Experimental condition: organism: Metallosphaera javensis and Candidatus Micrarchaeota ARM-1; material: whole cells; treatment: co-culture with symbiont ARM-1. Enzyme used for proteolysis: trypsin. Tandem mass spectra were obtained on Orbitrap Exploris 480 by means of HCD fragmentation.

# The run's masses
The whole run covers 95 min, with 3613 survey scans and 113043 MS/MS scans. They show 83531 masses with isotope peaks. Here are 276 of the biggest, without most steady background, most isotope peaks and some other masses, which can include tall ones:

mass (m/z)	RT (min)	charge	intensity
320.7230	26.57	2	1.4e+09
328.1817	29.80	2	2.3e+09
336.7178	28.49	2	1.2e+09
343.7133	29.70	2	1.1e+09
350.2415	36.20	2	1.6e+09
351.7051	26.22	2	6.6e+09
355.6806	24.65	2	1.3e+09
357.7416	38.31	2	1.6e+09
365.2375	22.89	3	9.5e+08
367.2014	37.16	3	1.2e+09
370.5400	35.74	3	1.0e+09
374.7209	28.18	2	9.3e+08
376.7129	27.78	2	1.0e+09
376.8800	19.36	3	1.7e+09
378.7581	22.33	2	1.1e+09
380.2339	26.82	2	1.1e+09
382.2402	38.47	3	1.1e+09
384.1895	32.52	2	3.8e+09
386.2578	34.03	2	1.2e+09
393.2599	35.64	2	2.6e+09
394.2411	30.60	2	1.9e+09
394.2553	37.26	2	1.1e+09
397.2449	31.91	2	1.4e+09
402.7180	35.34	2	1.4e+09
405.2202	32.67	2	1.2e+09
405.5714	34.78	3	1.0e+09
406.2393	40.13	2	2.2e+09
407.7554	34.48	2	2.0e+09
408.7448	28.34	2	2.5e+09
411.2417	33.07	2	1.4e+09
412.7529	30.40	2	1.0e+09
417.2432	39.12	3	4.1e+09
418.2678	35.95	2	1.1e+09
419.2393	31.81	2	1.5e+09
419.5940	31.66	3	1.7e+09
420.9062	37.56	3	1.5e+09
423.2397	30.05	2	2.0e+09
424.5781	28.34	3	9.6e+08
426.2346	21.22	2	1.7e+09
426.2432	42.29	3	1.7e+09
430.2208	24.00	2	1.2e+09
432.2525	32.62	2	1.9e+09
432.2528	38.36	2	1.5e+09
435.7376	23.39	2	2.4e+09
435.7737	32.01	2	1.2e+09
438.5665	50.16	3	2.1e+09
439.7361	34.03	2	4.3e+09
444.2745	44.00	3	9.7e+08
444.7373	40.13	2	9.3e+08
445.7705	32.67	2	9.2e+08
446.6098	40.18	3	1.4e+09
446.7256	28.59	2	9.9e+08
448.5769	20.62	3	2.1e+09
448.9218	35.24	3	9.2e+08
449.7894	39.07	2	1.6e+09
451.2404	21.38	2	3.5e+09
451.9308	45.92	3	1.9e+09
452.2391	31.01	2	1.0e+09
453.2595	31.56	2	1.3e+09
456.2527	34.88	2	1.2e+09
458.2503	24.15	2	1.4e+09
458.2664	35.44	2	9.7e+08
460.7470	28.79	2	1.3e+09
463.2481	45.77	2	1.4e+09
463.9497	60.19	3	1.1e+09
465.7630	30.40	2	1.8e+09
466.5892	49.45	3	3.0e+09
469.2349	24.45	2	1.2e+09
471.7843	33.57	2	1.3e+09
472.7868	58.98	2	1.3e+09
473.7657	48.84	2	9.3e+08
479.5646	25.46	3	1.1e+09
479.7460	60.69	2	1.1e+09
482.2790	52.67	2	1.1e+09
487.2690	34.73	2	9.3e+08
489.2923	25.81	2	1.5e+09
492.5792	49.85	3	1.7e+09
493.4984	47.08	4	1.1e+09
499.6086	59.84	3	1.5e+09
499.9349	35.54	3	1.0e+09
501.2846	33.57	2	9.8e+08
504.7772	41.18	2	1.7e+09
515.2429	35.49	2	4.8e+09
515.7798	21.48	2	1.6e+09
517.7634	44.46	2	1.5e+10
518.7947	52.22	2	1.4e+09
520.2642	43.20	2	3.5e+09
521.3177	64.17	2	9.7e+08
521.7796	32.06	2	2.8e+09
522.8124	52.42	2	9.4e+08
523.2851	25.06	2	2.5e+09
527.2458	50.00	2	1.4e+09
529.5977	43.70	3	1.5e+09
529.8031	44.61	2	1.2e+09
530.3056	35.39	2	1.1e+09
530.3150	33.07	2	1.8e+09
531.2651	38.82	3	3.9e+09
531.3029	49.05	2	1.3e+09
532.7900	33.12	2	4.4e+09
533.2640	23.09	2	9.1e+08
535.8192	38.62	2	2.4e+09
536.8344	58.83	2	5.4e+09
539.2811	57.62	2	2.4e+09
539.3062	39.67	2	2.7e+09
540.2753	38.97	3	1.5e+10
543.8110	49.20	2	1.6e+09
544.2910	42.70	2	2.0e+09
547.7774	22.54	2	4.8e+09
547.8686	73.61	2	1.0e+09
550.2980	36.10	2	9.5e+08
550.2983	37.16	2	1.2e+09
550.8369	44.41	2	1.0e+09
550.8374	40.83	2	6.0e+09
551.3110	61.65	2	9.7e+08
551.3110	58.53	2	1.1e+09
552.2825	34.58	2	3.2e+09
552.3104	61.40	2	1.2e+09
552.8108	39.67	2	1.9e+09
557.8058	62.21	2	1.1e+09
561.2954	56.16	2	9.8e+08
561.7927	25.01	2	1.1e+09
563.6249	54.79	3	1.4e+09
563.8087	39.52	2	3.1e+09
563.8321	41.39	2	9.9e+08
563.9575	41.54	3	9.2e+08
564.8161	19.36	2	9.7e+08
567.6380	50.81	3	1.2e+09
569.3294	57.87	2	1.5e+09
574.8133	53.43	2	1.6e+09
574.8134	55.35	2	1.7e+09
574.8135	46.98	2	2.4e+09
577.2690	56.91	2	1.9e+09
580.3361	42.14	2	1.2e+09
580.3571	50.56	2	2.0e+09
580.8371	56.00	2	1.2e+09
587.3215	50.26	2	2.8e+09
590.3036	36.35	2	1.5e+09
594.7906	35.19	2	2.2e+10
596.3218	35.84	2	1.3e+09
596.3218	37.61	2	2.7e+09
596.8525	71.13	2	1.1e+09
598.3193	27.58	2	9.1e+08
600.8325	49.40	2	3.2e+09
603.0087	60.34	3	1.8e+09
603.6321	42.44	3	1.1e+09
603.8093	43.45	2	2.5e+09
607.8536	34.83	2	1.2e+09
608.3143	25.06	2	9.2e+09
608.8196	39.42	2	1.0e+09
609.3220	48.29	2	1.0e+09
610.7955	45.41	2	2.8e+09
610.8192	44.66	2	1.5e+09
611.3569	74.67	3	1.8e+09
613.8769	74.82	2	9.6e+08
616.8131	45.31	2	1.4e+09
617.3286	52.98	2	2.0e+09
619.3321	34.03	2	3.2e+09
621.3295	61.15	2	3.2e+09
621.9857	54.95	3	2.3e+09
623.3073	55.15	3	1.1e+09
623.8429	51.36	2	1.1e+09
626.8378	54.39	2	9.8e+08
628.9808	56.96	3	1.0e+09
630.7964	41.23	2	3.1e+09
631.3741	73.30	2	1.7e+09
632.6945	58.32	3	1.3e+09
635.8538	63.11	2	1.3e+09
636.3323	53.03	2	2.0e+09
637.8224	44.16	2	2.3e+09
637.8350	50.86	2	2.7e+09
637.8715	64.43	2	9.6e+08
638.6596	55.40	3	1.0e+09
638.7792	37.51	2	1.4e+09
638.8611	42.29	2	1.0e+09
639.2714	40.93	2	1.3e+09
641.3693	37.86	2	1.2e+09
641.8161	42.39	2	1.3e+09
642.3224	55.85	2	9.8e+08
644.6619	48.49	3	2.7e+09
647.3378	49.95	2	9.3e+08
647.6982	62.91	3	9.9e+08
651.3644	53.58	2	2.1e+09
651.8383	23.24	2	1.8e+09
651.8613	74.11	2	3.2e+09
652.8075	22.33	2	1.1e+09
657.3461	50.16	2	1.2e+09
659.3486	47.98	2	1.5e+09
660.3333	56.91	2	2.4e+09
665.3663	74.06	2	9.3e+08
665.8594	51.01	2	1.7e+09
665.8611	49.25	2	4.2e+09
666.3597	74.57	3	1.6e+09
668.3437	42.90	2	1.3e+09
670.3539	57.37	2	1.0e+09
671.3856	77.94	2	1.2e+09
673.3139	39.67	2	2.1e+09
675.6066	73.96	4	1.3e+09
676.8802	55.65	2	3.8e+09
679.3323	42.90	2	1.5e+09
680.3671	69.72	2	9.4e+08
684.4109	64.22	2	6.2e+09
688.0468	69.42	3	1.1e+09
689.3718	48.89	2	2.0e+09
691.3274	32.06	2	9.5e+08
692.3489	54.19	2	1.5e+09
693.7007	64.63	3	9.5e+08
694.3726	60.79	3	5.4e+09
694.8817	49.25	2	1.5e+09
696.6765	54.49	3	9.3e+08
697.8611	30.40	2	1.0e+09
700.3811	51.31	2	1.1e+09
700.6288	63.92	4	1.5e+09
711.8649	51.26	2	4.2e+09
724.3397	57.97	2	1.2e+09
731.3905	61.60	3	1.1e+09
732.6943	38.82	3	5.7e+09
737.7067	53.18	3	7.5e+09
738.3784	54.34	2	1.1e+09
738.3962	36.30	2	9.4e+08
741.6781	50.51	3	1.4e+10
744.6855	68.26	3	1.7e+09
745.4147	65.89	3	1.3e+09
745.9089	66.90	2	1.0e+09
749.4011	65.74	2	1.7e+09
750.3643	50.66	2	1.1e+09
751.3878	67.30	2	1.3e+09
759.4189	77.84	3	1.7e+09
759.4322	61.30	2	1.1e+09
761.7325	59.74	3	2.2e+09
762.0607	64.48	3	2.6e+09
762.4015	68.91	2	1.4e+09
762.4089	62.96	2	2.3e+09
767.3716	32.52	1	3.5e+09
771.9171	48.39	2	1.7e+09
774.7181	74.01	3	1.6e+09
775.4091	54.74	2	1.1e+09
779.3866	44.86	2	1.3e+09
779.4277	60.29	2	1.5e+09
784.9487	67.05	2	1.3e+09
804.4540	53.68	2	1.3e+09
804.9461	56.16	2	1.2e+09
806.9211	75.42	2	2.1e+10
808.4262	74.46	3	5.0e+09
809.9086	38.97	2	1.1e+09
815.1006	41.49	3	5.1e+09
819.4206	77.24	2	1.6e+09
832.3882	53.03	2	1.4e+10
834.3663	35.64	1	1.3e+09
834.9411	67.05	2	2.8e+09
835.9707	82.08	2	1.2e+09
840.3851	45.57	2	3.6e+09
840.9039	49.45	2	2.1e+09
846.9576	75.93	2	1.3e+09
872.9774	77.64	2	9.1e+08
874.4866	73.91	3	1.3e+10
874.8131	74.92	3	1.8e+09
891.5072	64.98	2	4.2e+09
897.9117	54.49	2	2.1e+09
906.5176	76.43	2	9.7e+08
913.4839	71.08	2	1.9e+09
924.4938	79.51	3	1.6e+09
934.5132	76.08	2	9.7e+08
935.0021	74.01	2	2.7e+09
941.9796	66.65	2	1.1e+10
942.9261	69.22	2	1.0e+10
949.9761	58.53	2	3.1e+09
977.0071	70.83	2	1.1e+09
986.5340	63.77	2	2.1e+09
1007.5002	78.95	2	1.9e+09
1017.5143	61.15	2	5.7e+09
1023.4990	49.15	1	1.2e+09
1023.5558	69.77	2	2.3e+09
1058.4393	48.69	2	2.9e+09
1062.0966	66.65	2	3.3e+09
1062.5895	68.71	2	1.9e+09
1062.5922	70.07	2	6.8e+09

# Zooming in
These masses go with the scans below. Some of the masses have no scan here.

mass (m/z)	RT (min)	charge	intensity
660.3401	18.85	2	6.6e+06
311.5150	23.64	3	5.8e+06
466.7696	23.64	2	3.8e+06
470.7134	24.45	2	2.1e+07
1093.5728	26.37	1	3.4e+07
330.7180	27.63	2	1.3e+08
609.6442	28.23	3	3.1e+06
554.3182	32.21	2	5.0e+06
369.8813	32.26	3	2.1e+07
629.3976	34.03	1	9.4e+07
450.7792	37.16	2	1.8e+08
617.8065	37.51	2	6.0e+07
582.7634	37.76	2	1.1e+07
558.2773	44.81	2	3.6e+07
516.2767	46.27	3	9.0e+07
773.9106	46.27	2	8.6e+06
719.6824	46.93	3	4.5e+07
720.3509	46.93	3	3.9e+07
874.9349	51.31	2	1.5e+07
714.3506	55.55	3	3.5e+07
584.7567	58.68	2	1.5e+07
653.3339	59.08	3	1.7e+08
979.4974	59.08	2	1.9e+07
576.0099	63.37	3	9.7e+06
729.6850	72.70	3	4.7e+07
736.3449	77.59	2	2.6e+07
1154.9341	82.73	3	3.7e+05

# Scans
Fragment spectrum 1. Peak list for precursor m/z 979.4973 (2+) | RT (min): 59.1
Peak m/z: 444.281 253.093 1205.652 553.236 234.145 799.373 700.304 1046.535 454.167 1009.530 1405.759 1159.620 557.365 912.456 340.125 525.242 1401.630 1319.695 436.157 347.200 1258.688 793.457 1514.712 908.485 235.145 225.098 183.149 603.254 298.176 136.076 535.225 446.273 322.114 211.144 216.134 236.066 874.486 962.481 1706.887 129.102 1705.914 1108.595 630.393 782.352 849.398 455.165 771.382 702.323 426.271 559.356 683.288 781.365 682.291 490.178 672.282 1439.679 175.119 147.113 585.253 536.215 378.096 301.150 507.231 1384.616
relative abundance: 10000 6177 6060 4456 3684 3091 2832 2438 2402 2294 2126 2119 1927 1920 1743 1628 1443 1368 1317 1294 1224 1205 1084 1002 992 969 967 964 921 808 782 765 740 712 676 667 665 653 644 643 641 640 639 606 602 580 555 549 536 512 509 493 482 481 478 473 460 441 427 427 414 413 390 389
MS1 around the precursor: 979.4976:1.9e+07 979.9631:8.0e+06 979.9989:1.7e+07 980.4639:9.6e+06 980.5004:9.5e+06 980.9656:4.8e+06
Rank 1: DHSNVFVIGDTTDIPISK
Certainty: almost certain, 99%
What each peak is:
y1+ +K 147.113
y2+ +S 234.145
y4+ +PI 444.281
y5+ +I 557.365
y8+ +TTD 874.486
y10+ +GD 1046.535
y11+ +I 1159.620
y12+ +V 1258.688
y13+ +F 1405.759
y16+ +SNV 1705.914
b2+ +DH 253.093
b3+ +S 340.125
b4+ +N 454.167
b5+ +V 553.236
b6+ +F 700.304
b7+ +V 799.373
b8+ +I 912.456
b13+ 1401.630
b14+ +I 1514.712
y1-H2O+ 129.102
y2-H2O+ 216.134
y4-H2O+ 426.271
b3-H2O+ 322.114
b4-H2O+ 436.157
b5-H2O+ 535.225
b6-H2O+ 682.291
b7-H2O+ 781.365
b7-NH3+ 782.352
a2+ 225.098
a5+ 525.242
a7+ 771.382
int(IP-CO) 183.149
int(IP) 211.144
int(PIS) 298.176
int(SNV) 301.150

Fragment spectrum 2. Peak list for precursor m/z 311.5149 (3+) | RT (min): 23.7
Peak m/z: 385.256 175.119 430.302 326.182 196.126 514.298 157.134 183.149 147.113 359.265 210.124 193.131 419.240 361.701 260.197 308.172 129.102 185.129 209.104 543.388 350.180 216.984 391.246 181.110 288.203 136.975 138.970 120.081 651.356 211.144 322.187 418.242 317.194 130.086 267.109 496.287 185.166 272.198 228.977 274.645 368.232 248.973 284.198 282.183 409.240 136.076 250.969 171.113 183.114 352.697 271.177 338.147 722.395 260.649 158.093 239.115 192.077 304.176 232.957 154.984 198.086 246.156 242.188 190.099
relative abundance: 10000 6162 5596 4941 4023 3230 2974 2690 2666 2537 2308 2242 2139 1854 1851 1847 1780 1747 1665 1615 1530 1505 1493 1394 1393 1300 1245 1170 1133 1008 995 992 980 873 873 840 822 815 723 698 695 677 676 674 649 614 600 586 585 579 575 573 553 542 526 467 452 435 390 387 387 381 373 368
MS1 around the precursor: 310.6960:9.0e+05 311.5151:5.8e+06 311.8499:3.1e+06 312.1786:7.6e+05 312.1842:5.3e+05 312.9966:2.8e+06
Rank 1: PLAHEPIR
Certainty: almost certain, 99%
What each peak is:
y1+ +R 175.119
y2+ +I 288.203
y3+ +P 385.256
y3++ 193.131
y4+ +E 514.298
y5+ +H 651.356
y5++ 326.182
y6+ +A 722.395
y6++ 361.701
y7++ +L 418.242
b2+ +PL 211.144
b3+ +A 282.183
b4+ +H 419.240
b4++ 210.124
b5++ +E 274.645
y1-NH3+ 158.093
y2-NH3+ 271.177
y3-NH3+ 368.232
y4-H2O+ 496.287
y6-H2O++ 352.697
y7-H2O++ 409.240
a2+ 183.149
a4+ 391.246
int(LA-CO) 157.134
int(AH-CO) 181.110
int(LA) 185.129
int(AH) 209.104
int(HE-CO) 239.115
int(HE) 267.109
int(LAH) 322.187
int(AHE) 338.147

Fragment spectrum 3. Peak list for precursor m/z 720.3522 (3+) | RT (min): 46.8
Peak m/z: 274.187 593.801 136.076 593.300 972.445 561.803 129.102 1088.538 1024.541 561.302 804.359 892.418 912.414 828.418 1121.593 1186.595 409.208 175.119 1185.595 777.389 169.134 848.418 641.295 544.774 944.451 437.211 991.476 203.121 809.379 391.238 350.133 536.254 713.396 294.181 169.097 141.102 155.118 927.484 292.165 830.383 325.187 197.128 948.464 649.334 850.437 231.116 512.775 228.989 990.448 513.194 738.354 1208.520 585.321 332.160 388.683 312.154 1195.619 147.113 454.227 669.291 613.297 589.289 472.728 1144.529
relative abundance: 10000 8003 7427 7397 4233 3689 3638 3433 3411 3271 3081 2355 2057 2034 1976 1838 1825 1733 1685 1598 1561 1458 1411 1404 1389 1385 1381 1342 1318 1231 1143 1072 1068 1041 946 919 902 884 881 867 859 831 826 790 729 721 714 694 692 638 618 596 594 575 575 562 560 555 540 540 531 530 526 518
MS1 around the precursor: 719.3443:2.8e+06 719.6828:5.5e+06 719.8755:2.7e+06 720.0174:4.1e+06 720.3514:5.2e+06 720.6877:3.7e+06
Rank 1: YKEGYYPAPPVDQLM[Oxidation]DVR picked at isotope +2
Certainty: almost certain, 99%
What each peak is:
y1+ +R 175.119
y2+ +V 274.187
y4+ +M[Oxidation]D 536.254
y5+ +L 649.334
y6+ +Q 777.389
y7+ +D 892.418
y8+ +V 991.476
y9+ +P 1088.538
y9++ 544.774
y10+ +P 1185.595
y10++ 593.300
b2+ +YK 292.165
b5+ +EGY 641.295
b6+ +Y 804.359
b8+ +PA 972.445
y6-CH4SO+ 713.396
y7-CH4SO+ 828.418
y8-CH4SO+ 927.484
y9-CH4SO+ 1024.541
y9-CH4SO++ 512.775
y10-CH4SO+ 1121.593
y10-CH4SO++ 561.302
a5+ 613.297
a8+ 944.451
int(PA-CO) 141.102
int(PA) 169.097
int(PV-CO) 169.134
int(PV) 197.128
int(PPV) 294.181
int(PVD) 312.154
int(YPA) 332.160
int(EGY) 350.133
int(PPVD) 409.208
imm(Y) 136.076
y10-CH4SO++ iso1 561.803
y10++ iso1 593.801
y10+ iso1 1186.595

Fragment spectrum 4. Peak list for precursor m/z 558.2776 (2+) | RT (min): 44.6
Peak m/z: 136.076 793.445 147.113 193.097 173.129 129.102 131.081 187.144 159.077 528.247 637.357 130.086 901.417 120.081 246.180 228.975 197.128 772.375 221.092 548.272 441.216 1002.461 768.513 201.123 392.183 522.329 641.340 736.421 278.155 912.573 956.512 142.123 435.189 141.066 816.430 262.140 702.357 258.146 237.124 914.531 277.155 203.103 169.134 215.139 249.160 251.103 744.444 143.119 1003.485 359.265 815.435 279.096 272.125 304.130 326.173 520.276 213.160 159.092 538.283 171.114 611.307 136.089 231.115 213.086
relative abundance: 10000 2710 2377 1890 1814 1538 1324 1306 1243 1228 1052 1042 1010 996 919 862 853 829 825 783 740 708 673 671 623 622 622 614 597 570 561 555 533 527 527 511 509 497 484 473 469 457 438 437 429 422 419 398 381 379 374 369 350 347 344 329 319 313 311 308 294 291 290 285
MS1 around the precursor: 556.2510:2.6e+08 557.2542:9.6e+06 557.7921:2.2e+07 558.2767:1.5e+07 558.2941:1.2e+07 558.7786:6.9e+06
Rank 1: LTEMISYMK
Certainty: almost certain, 99%
What each peak is:
y1+ +K 147.113
y2+ +M 278.155
y3+ +Y 441.216
y4+ +S 528.247
y5+ +I 641.340
y6+ +M 772.375
y7+ +E 901.417
y8+ +T 1002.461
b2+ +LT 215.139
y1-H2O+ 129.102
y1-NH3+ 130.086
b2-H2O+ 197.128
b3-H2O+ 326.173
a2+ 187.144
int(IS-CO) 173.129
int(IS) 201.123
int(SY) 251.103
imm(Y) 136.076

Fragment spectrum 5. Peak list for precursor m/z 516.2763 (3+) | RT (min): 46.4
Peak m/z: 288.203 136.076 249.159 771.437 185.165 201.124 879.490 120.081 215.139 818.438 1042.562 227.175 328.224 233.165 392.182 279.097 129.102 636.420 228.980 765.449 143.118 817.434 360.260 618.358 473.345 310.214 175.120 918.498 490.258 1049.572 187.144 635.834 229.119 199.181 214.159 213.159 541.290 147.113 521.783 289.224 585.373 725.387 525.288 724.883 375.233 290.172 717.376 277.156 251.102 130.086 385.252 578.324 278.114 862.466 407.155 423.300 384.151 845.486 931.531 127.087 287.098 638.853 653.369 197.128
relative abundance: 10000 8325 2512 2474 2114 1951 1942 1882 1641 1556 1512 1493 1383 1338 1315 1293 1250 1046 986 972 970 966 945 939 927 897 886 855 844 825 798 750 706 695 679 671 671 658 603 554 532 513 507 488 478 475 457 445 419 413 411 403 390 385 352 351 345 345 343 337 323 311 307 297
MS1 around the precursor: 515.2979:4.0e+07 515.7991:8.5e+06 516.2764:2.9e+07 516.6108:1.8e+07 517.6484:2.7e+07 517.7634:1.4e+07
Rank 1: IYDLYNEYIAK[Methyl]K
Certainty: highly likely, 90%
What each peak is:
y1+ +K 147.113
y2+ +K[Methyl] 289.224
y3+ +A 360.260
y4+ +I 473.345
y6+ +EY 765.449
y7+ +N 879.490
y8+ +Y 1042.562
y8++ 521.783
y9++ +L 578.324
y10++ +D 635.834
y11++ +Y 717.376
b2+ +IY 277.156
b3+ +D 392.182
y1-H2O+ 129.102
y1-NH3+ 130.086
y7-NH3+ 862.466
a2+ 249.159
int(YNE) 407.155
imm(Y) 136.076

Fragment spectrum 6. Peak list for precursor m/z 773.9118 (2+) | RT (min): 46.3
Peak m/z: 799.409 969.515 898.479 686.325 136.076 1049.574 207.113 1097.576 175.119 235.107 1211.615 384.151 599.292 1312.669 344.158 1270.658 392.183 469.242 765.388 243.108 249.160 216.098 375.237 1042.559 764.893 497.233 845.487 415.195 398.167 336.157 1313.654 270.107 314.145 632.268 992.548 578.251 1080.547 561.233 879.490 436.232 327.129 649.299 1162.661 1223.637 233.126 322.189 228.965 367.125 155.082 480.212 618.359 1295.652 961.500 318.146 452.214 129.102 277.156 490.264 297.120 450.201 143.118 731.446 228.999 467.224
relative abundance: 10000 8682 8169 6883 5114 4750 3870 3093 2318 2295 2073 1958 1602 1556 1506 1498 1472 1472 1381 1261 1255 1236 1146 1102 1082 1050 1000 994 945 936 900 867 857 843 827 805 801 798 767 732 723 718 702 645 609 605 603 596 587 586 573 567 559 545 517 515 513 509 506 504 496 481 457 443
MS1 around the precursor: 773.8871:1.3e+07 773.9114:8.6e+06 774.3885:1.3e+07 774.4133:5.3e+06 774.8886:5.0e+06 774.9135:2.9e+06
Rank 1: IYDLYNEYIAK[Methyl]K
Certainty: less likely, 20%
Runners-up: IYDLYNE[Methyl]YIAKK - less likely, 5%
Positional isomers that this scan does not fully resolve.
What each peak is (best match):
y7+ 879.490
y8+ +Y 1042.559
y10+ +DL 1270.658
b2+ +IY 277.156
b3+ +D 392.183
y1-H2O+ 129.102
a2+ 249.160
precursor-H2O++ 764.893
precursor-NH3++ 765.388
imm(Y) 136.076

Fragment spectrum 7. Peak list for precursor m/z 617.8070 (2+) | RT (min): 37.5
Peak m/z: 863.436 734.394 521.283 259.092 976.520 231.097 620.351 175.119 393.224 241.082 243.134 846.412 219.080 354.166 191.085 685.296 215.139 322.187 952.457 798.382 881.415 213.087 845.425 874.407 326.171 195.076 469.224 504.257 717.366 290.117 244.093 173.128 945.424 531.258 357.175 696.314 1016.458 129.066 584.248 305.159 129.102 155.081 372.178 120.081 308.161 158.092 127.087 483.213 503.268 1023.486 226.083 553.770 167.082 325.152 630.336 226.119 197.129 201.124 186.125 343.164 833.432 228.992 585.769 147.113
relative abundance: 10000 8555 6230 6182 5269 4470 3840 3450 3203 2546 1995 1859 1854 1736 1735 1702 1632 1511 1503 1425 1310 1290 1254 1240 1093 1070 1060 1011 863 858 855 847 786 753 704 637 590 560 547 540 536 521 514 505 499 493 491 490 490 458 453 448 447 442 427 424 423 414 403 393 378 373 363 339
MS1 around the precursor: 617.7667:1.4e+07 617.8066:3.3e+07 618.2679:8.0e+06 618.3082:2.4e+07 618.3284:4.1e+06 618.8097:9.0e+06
Rank 1: EEIENVQAFR
Certainty: almost certain, 99%
What each peak is:
y1+ +R 175.119
y2+ +F 322.187
y3+ +A 393.224
y4+ +Q 521.283
y5+ +V 620.351
y6+ +N 734.394
y7+ +E 863.436
y8+ +I 976.520
b2+ +EE 259.092
b3+ +I 372.178
y1-NH3+ 158.092
y2-NH3+ 305.159
y4-NH3+ 504.257
y6-NH3+ 717.366
y7-H2O+ 845.425
y7-NH3+ 846.412
b2-H2O+ 241.082
b3-H2O+ 354.166
b4-H2O+ 483.213
b6-H2O+ 696.314
a2+ 231.097
int(EI-CO) 215.139
int(EN-H2O) 226.083
int(EI) 243.134
int(EN) 244.093
int(ENV-H2O) 325.152
int(ENV) 343.164
int(IEN) 357.175
imm(F) 120.081

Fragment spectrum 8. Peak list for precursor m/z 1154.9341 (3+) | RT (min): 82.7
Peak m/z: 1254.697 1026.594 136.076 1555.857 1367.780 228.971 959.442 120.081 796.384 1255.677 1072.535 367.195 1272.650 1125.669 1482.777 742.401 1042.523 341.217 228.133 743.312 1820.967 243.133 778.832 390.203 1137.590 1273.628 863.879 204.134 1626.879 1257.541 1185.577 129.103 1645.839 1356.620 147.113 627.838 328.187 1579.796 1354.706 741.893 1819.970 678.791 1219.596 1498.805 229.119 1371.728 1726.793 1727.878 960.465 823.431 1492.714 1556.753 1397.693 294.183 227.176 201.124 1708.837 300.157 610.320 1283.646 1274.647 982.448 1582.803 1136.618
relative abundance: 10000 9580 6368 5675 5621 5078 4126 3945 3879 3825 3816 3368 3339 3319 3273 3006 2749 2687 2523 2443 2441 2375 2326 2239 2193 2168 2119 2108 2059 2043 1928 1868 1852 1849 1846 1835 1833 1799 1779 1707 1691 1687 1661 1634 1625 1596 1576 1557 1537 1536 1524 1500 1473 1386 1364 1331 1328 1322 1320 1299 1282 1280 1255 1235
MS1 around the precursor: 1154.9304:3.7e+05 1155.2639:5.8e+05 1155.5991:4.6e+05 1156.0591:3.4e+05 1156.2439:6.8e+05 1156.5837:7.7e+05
Rank 1: YVVTVDHDLIVLDYIADFVSIIYGESGVYGK
Certainty: highly likely, 90%
What each peak is:
y1+ +K 147.113
y2+ +G 204.134
y3+ +Y 367.195
y6+ +SGV 610.320
y8+ +GE 796.384
y9+ +Y 959.442
y10+ +I 1072.535
y12+ +SI 1272.650
y13+ +V 1371.728
b9+ 1042.523
b11+ +IV 1254.697
b11++ 627.838
b12+ +L 1367.780
b13+ +D 1482.777
b13++ 741.893
b14+ +Y 1645.839
b14++ 823.431
y1-H2O+ 129.103
y13-NH3+ 1354.706
b10-H2O+ 1137.590
int(VT) 201.124
int(LI) 227.176
int(DL) 229.119
int(IAD) 300.157
int(VLD) 328.187
imm(F) 120.081
imm(Y) 136.076
b13++ iso1 742.401

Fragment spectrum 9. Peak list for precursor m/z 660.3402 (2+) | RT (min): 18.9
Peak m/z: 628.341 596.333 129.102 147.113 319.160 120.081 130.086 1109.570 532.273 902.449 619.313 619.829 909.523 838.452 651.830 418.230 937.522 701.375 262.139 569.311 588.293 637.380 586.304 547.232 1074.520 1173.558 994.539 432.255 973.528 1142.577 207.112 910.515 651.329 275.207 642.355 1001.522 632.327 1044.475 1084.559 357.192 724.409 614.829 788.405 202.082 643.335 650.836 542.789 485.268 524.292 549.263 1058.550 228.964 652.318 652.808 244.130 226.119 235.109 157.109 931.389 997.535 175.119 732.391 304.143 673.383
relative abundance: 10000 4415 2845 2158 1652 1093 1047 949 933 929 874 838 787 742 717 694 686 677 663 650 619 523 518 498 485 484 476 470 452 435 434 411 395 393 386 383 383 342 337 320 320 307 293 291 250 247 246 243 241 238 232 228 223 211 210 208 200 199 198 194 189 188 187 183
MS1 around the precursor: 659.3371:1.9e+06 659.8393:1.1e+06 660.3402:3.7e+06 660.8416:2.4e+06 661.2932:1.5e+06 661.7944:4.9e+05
Rank 1: RM[Oxidation]GQVISNVGDK
Certainty: almost certain, 99%
What each peak is:
y1+ +K 147.113
y2+ +D 262.139
y3+ +G 319.160
y4+ +V 418.230
y5+ +N 532.273
y6+ +S 619.313
y7+ +I 732.391
b2+ +RM[Oxidation] 304.143
b5+ +GQV 588.293
b6+ +I 701.375
b7+ +S 788.405
b8+ +N 902.449
b9+ +V 1001.522
b10+ +G 1058.550
b11+ +D 1173.558
y1-H2O+ 129.102
y1-NH3+ 130.086
y2-H2O+ 244.130
b5-CH4SO+ 524.292
b6-CH4SO+ 637.380
b7-CH4SO+ 724.409
b8-CH4SO+ 838.452
b9-CH4SO+ 937.522
b10-CH4SO+ 994.539
b11-CH4SO+ 1109.570
a6+ 673.383
a9+ 973.528
precursor-CH4SO++ 628.341
precursor-H2O++ 651.329
precursor-NH3++ 651.830

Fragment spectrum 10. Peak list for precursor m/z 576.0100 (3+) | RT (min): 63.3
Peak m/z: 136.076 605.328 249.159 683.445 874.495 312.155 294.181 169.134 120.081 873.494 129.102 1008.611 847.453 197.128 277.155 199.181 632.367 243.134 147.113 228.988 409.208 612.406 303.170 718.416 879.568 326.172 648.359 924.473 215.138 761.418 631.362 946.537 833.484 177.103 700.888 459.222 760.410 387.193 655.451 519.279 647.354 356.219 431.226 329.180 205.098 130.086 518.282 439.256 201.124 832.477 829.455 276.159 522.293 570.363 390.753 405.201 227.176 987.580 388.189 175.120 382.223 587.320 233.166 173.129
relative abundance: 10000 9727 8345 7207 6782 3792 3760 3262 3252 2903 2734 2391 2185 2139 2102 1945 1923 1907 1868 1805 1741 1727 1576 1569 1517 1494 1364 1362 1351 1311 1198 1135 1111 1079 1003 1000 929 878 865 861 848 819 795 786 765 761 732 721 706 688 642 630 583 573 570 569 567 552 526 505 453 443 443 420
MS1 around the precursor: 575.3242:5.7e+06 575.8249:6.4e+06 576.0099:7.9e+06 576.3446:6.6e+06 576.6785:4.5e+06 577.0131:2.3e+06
Rank 1: KLLLSGAPVEIPVDFK
Certainty: almost certain, 99%
What each peak is:
y1+ +K 147.113
y2+ +F 294.181
y3+ +D 409.208
y5+ +PV 605.328
y5++ 303.170
y6+ +I 718.416
y7+ +E 847.453
y9++ +PV 522.293
b6+ 612.406
b7+ +A 683.445
b8++ +P 390.753
b9+ +V 879.568
b10+ +E 1008.611
y1-H2O+ 129.102
y1-NH3+ 130.086
y2-NH3+ 277.155
y5-H2O+ 587.320
y7-H2O+ 829.455
b3-H2O++ 169.134
a7+ 655.451
int(PVD) 312.155
int(PVE) 326.172
int(LSGA) 329.180
int(PVEI) 439.256
int(PVDF) 459.222
imm(F) 120.081

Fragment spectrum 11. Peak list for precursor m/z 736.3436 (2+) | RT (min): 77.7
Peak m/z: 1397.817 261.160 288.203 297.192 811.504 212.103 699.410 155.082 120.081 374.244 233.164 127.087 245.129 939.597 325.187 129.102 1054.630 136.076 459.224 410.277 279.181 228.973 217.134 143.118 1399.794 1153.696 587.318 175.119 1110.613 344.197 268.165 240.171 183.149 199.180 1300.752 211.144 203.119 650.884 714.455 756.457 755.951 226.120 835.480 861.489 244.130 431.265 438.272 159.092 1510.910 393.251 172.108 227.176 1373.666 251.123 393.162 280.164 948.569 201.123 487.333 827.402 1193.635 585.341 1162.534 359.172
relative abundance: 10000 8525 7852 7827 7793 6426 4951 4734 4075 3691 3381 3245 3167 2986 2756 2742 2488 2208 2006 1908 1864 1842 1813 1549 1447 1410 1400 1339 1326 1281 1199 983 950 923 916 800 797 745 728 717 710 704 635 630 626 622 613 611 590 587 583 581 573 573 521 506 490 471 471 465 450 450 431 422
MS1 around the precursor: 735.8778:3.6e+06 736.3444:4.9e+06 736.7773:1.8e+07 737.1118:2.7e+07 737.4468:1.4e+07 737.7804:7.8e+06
Rank 1: none found
Some peaks fit a peptide that may have been co-isolated: GPGIIFLIPFVDKPIVVDLR, 3+, precursor 736.78. Ions: b2+ 155.082, y1+ 175.119, b3+ 212.103, y2+ 288.203, b4+ 325.187, b5+ 438.272, b6+ 585.341, y6+ 714.455, b8+ 811.504, y8+ 939.597, y9+ 1054.630, y10+ 1153.696, b13+ 1397.817

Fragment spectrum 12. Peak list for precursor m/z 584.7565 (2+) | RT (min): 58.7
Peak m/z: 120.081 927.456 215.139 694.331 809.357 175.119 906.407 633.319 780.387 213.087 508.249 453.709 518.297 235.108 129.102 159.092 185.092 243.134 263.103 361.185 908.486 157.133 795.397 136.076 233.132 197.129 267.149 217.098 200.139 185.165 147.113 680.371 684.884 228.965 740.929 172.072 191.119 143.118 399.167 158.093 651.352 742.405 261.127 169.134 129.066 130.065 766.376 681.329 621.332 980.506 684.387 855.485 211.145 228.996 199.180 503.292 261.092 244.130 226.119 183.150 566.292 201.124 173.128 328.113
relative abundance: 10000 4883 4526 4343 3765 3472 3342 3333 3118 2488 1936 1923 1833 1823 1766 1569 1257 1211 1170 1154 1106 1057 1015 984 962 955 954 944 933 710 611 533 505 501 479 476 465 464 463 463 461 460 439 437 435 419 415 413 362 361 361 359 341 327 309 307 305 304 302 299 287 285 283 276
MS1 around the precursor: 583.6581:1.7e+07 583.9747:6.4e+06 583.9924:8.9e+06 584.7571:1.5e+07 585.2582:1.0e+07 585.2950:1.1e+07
Rank 1: FDPDWFADR
Certainty: almost certain, 99%
What each peak is:
y1+ +R 175.119
y3+ +AD 361.185
y4+ +F 508.249
y5+ +W 694.331
y6+ +D 809.357
y7+ +P 906.407
y7++ 453.709
b2+ +FD 263.103
y1-NH3+ 158.093
a2+ 235.108
int(DP-CO) 185.092
int(DP) 213.087
int(DPD) 328.113
int(PDW) 399.167
imm(F) 120.081
imm(W) 159.092

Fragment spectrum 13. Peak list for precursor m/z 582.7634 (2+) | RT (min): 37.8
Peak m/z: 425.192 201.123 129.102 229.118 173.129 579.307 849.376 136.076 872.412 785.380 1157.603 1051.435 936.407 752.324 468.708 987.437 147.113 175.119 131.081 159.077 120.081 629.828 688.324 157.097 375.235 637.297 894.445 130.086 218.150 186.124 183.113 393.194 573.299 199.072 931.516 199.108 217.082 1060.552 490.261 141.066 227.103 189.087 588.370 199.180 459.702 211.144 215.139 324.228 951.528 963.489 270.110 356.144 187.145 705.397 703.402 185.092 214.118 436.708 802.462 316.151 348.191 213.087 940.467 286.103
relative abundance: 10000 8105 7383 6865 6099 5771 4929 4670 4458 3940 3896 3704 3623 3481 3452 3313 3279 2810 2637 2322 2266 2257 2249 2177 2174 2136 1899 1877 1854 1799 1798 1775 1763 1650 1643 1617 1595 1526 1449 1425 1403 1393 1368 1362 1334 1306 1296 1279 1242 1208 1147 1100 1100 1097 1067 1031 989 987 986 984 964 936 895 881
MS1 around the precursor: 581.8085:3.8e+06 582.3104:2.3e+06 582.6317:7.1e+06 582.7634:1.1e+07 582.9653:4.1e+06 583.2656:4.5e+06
Rank 1: unknown

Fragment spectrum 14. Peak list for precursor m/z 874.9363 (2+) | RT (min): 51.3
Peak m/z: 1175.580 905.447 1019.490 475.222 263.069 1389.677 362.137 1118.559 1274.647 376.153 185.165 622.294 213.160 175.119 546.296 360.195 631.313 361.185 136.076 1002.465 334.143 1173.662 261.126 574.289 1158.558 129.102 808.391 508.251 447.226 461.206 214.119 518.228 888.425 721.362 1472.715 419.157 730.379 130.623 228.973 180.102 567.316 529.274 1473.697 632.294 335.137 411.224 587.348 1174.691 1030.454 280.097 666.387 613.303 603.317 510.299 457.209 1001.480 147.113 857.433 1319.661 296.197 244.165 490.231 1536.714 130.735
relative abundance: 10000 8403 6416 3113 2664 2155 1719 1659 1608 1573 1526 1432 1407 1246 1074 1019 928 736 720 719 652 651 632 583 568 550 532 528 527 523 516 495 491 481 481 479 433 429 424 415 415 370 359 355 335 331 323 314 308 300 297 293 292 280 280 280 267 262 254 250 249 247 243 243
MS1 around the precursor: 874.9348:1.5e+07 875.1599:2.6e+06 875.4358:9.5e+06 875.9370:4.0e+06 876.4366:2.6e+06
Rank 1: VLM[Oxidation]DVGVNPSVNFGER
Certainty: almost certain, 99%
What each peak is:
y1+ +R 175.119
y3+ +GE 361.185
y4+ +F 508.251
y5+ +N 622.294
y6+ +V 721.362
y7+ +S 808.391
y8+ +P 905.447
y9+ +N 1019.490
y10+ +V 1118.559
y11+ +G 1175.580
y12+ +V 1274.647
y13+ +D 1389.677
y14+ +M[Oxidation] 1536.714
b2+ +VL 213.160
b3+ +M[Oxidation] 360.195
b4+ +D 475.222
b5+ +V 574.289
b6+ +G 631.313
b7+ +V 730.379
y8-NH3+ 888.425
y9-H2O+ 1001.480
y9-NH3+ 1002.465
y11-NH3+ 1158.558
y14-CH4SO+ 1472.715
b3-CH4SO+ 296.197
b4-CH4SO+ 411.224
b4-H2O+ 457.209
b6-CH4SO+ 567.316
b6-H2O+ 613.303
a2+ 185.165
a4+ 447.226
a5+ 546.296
a6+ 603.317
int(VN) 214.119
int(LM[Oxidation]) 261.126
int(M[Oxidation]D) 263.069
int(M[Oxidation]DV) 362.137
int(LM[Oxidation]D) 376.153
int(M[Oxidation]DVG) 419.157

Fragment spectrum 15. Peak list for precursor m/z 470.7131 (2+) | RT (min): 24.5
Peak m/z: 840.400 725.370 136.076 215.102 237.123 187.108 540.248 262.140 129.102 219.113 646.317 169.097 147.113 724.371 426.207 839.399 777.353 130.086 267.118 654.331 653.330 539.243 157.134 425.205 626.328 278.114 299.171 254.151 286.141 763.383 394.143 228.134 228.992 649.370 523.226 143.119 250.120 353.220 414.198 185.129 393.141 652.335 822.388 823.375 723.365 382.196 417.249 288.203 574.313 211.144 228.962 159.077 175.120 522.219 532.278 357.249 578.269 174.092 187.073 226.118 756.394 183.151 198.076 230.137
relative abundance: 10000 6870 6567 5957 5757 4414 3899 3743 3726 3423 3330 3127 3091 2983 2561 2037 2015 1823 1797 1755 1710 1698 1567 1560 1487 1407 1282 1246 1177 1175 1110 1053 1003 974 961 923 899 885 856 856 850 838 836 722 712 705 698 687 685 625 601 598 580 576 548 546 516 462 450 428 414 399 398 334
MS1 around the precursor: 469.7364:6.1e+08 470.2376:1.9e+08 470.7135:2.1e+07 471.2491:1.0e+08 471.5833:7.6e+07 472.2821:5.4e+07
Rank 1: YMNDEIR
Certainty: highly likely, 90%
What each peak is:
y1+ +R 175.120
y2+ +I 288.203
y3+ +E 417.249
y4+ +D 532.278
y5+ +N 646.317
y6+ +M 777.353
a2+ 267.118
imm(Y) 136.076

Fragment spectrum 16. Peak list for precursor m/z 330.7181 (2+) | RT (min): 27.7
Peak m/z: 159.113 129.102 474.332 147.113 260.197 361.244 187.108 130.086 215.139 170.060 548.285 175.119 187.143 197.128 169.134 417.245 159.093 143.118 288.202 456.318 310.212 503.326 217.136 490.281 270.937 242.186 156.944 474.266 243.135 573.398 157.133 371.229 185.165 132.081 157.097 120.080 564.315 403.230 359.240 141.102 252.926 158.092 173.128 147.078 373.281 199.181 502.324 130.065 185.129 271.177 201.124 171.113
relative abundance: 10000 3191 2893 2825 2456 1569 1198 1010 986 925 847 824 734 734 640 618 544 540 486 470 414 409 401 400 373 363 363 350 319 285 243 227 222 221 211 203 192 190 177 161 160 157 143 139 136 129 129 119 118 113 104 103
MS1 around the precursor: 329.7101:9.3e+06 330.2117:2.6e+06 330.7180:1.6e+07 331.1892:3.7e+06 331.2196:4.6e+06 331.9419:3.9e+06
Rank 1: no peptide assigned

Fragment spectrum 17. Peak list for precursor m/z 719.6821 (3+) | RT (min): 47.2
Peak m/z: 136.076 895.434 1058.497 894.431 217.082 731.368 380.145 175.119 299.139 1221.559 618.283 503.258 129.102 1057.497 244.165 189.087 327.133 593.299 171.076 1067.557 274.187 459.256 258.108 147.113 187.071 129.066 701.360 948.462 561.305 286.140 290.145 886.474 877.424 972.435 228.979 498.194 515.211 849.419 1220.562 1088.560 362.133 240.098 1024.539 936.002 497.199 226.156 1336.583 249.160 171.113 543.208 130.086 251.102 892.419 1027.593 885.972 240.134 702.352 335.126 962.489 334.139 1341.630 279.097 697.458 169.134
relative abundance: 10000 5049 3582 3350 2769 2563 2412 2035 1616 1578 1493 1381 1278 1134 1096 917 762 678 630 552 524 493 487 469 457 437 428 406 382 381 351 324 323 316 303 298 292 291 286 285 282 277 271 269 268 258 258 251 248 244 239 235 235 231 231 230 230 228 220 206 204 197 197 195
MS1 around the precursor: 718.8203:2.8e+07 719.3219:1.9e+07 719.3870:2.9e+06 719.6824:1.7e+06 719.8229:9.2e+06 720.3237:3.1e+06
Rank 1: YKEGYYPAPPVDQLM[Oxidation]DVR
Certainty: highly likely, 90%
What each peak is:
y1+ +R 175.119
y2+ +V 274.187
y7+ 892.419
y10++ +PPV 593.299
y9-CH4SO+ 1024.539
y10-CH4SO++ 561.305
imm(Y) 136.076
Probably co-isolated: TDYYYLDNVDR, 2+, precursor 718.82. Ions: b2+ 217.082, y2+ 290.145, b3+ 380.145, y4+ 503.258, b4+ 543.208, y5+ 618.283, y6+ 731.368, y7+ 894.431, y8+ 1057.497, y9+ 1220.562

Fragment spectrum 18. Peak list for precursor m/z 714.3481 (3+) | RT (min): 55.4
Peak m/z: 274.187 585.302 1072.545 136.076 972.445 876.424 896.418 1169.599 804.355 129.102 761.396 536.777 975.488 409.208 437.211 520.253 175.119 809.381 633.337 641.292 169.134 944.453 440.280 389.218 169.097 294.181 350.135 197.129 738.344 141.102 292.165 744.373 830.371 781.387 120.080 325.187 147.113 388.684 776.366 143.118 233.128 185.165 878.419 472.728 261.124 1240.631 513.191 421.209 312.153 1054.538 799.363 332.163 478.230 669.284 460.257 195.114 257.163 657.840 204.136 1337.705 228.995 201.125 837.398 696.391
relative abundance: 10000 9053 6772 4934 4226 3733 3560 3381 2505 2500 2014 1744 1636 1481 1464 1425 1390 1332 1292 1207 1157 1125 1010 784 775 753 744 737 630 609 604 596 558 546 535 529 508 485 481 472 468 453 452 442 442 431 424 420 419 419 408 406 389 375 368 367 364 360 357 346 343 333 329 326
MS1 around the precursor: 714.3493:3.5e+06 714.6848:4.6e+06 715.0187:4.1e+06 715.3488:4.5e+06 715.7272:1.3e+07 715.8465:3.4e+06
Against scan 17, the neutral mass is about 16.00 Da lighter. The peaks in common include that scan's y1+ and y2+. Shifted by that mass, divided by the ion's charge: scan 17's y7+ to 876.424, y10++ to 585.302.
Rank 1: YKEGYYPAPPVDQLMDVR
Certainty: almost certain, 99%
What each peak is:
y1+ +R 175.119
y2+ +V 274.187
y3+ +D 389.218
y4+ +M 520.253
y5+ +L 633.337
y6+ +Q 761.396
y7+ +D 876.424
y8+ +V 975.488
y9+ +P 1072.545
y9++ 536.777
y10+ +P 1169.599
y10++ 585.302
y11+ +A 1240.631
b2+ +YK 292.165
b3+ +E 421.209
b4+ +G 478.230
b5+ +Y 641.292
b6+ +Y 804.355
b8+ +PA 972.445
y2-NH3+ 257.163
y6-NH3+ 744.373
y9-H2O+ 1054.538
a6+ 776.366
a8+ 944.453
int(PA-CO) 141.102
int(PA) 169.097
int(PV-CO) 169.134
int(PP) 195.114
int(PV) 197.129
int(YP-CO) 233.128
int(YP) 261.124
int(PPV) 294.181
int(PVD) 312.153
int(EGY) 350.135
int(PPVD) 409.208
imm(Y) 136.076

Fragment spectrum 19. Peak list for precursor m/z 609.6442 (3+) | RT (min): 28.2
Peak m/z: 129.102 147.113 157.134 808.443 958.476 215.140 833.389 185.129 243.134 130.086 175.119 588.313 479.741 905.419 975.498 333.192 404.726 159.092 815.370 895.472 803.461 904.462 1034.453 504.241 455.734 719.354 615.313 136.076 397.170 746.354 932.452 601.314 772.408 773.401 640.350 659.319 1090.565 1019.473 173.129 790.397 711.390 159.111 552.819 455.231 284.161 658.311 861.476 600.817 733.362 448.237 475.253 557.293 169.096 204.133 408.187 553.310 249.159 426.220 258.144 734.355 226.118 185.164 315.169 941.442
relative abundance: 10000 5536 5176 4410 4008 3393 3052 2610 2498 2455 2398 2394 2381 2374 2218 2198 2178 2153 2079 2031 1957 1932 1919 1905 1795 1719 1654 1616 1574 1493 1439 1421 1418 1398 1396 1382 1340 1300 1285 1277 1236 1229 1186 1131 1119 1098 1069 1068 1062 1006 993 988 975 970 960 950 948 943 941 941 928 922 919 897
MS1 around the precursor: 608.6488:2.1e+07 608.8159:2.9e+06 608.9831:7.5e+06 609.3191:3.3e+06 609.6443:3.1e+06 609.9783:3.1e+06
Rank 1: RLSEEMSVSPATLHNR
Certainty: almost certain, 99%
What each peak is:
y1+ +R 175.119
y3+ +HN 426.220
y5+ +TL 640.350
y6+ +A 711.390
y7+ +P 808.443
y7++ 404.726
y8+ +S 895.472
y8++ 448.237
b5+ 615.313
b6+ +M 746.354
b7+ +S 833.389
b8+ +V 932.452
b9+ +S 1019.473
b7-H2O+ 815.370
b7-H2O++ 408.187
a8+ 904.462
int(VSP) 284.161

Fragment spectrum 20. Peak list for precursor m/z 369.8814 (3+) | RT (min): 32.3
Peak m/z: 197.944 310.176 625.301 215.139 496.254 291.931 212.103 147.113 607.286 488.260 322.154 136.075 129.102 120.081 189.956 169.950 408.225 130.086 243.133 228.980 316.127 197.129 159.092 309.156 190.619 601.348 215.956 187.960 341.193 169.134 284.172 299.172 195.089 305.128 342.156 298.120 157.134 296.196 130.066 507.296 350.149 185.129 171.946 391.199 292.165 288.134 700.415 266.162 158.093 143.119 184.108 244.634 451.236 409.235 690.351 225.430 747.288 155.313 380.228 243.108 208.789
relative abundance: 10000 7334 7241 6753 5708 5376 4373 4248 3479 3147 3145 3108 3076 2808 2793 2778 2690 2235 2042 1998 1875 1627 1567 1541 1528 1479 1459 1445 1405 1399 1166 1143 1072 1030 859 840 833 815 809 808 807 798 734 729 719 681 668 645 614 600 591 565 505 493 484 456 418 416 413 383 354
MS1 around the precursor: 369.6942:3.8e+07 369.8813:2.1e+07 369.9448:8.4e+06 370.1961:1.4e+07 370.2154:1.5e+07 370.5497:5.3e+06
Rank 1: PNPVVIFGHK
Certainty: almost certain, 99%
What each peak is:
y1+ +K 147.113
y2+ +H 284.172
y3+ +G 341.193
y4+ +F 488.260
y4++ 244.634
y5+ +I 601.348
y6+ +V 700.415
b2+ +PN 212.103
b3+ +P 309.156
b4+ +V 408.225
b5+ +V 507.296
y1-H2O+ 129.102
y1-NH3+ 130.086
y2-H2O+ 266.162
b4-NH3+ 391.199
a2+ 184.108
a4+ 380.228
int(PVV) 296.196
int(FGH) 342.156
imm(F) 120.081

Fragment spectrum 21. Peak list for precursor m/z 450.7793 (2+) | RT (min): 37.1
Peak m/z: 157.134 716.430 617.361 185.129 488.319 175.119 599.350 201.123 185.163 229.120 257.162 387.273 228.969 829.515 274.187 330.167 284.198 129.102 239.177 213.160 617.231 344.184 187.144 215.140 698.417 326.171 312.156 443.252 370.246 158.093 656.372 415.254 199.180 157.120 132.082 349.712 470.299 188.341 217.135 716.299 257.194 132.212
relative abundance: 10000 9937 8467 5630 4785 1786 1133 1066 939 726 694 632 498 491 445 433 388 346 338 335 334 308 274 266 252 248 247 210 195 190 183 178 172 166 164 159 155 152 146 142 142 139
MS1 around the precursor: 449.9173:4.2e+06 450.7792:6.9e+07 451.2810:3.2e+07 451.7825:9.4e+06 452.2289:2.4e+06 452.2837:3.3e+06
Rank 1: ALVETIVR
Certainty: almost certain, 99%
What each peak is:
y1+ +R 175.119
y2+ +V 274.187
y3+ +I 387.273
y4+ +T 488.319
y5+ +E 617.361
y6+ +V 716.430
y7+ +L 829.515
b2+ +AL 185.129
b3+ +V 284.198
y1-NH3+ 158.093
y2-NH3+ 257.162
y3-NH3+ 370.246
y5-H2O+ 599.350
y6-H2O+ 698.417
y6-H2O++ 349.712
a2+ 157.134
int(TI-CO) 187.144
int(VE-CO) 201.123
int(LV) 213.160
int(TI) 215.140
int(VE) 229.120
int(VET-H2O) 312.156
int(ETI-H2O) 326.171
int(VET) 330.167
int(ETI) 344.184
int(LVET) 443.252

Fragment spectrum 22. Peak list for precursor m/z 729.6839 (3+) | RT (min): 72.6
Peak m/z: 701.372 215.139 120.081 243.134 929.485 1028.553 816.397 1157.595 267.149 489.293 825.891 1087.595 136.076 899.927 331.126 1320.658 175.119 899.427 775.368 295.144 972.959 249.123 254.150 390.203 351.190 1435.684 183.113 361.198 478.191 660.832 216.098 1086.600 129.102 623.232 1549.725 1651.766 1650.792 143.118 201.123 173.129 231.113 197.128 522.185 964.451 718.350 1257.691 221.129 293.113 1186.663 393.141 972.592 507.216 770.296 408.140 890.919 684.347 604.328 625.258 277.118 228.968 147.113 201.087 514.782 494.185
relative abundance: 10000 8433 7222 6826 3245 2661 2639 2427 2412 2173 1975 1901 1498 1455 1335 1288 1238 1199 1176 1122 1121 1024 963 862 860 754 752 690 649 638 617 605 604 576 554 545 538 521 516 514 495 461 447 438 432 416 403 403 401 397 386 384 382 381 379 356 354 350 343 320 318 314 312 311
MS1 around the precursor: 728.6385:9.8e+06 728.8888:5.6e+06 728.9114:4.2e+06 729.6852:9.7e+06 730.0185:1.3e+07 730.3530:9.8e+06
Rank 1: not identified

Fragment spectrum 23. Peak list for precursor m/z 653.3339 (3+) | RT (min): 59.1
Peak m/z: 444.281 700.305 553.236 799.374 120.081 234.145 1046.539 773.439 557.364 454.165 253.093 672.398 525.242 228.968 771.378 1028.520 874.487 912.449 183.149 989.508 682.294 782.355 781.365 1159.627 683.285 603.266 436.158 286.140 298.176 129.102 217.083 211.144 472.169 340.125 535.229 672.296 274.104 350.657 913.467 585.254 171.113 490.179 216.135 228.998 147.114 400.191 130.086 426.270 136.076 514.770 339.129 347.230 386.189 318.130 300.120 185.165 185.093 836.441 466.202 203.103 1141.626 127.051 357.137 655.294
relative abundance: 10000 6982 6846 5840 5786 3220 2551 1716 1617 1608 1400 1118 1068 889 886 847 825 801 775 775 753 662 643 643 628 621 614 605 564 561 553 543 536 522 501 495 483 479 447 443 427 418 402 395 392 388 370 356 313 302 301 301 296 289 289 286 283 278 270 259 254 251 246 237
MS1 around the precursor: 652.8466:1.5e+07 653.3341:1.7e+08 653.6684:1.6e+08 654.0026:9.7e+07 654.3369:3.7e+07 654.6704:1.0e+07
Same neutral mass as scan 1, in a different charge state and at about the same time. The peaks in common include scan 1's b8+, y1+, y2+, y4+, y5+, y8+, y10+ and y11+.
Rank 1: DHSNVFVIGDTTDIPISK
Certainty: almost certain, 99%
What each peak is:
y1+ +K 147.114
y2+ +S 234.145
y3+ +I 347.230
y4+ +P 444.281
y5+ +I 557.364
y6+ +D 672.398
y7+ +T 773.439
y8+ +T 874.487
y9+ +D 989.508
y10+ +G 1046.539
y11+ +I 1159.627
b2+ +DH 253.093
b2++ 127.051
b3+ +S 340.125
b4+ +N 454.165
b5+ +V 553.236
b6+ +F 700.305
b6++ 350.657
b7+ +V 799.374
b7++ 400.191
b8+ +I 912.449
y1-H2O+ 129.102
y1-NH3+ 130.086
y2-H2O+ 216.135
y4-H2O+ 426.270
y10-H2O+ 1028.520
y10-H2O++ 514.770
y11-H2O+ 1141.626
y17-NH3++ 913.467
b4-H2O+ 436.158
b5-H2O+ 535.229
b6-H2O+ 682.294
b6-NH3+ 683.285
b7-H2O+ 781.365
b7-NH3+ 782.355
a5+ 525.242
a7+ 771.378
int(IG) 171.113
int(IP-CO) 183.149
int(TT-H2O) 185.093
int(TT) 203.103
int(IP) 211.144
int(DT) 217.083
int(GDT) 274.104
int(IGD) 286.140
int(PIS) 298.176
int(DTT-H2O) 300.120
int(DTT) 318.130
imm(F) 120.081

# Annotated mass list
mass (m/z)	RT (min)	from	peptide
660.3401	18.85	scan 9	RM[Oxidation]GQVISNVGDK
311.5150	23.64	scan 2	PLAHEPIR
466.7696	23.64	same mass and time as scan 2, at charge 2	PLAHEPIR
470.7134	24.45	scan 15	YMNDEIR
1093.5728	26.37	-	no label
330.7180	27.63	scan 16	no label
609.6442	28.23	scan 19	RLSEEMSVSPATLHNR
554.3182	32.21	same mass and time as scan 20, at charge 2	PNPVVIFGHK
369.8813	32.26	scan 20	PNPVVIFGHK
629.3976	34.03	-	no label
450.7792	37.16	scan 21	ALVETIVR
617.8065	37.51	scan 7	EEIENVQAFR
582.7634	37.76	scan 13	no label
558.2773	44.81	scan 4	LTEMISYMK
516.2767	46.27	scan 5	IYDLYNEYIAK[Methyl]K
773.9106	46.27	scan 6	IYDLYNEYIAK[Methyl]K (only a guess)
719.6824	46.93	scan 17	YKEGYYPAPPVDQLM[Oxidation]DVR
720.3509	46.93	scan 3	YKEGYYPAPPVDQLM[Oxidation]DVR picked at isotope +2
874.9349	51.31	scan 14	VLM[Oxidation]DVGVNPSVNFGER
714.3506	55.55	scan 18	YKEGYYPAPPVDQLMDVR
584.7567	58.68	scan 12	FDPDWFADR
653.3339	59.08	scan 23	DHSNVFVIGDTTDIPISK
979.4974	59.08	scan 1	DHSNVFVIGDTTDIPISK
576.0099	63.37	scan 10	KLLLSGAPVEIPVDFK
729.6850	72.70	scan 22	no label
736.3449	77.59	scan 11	no label
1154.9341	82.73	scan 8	YVVTVDHDLIVLDYIADFVSIIYGESGVYGK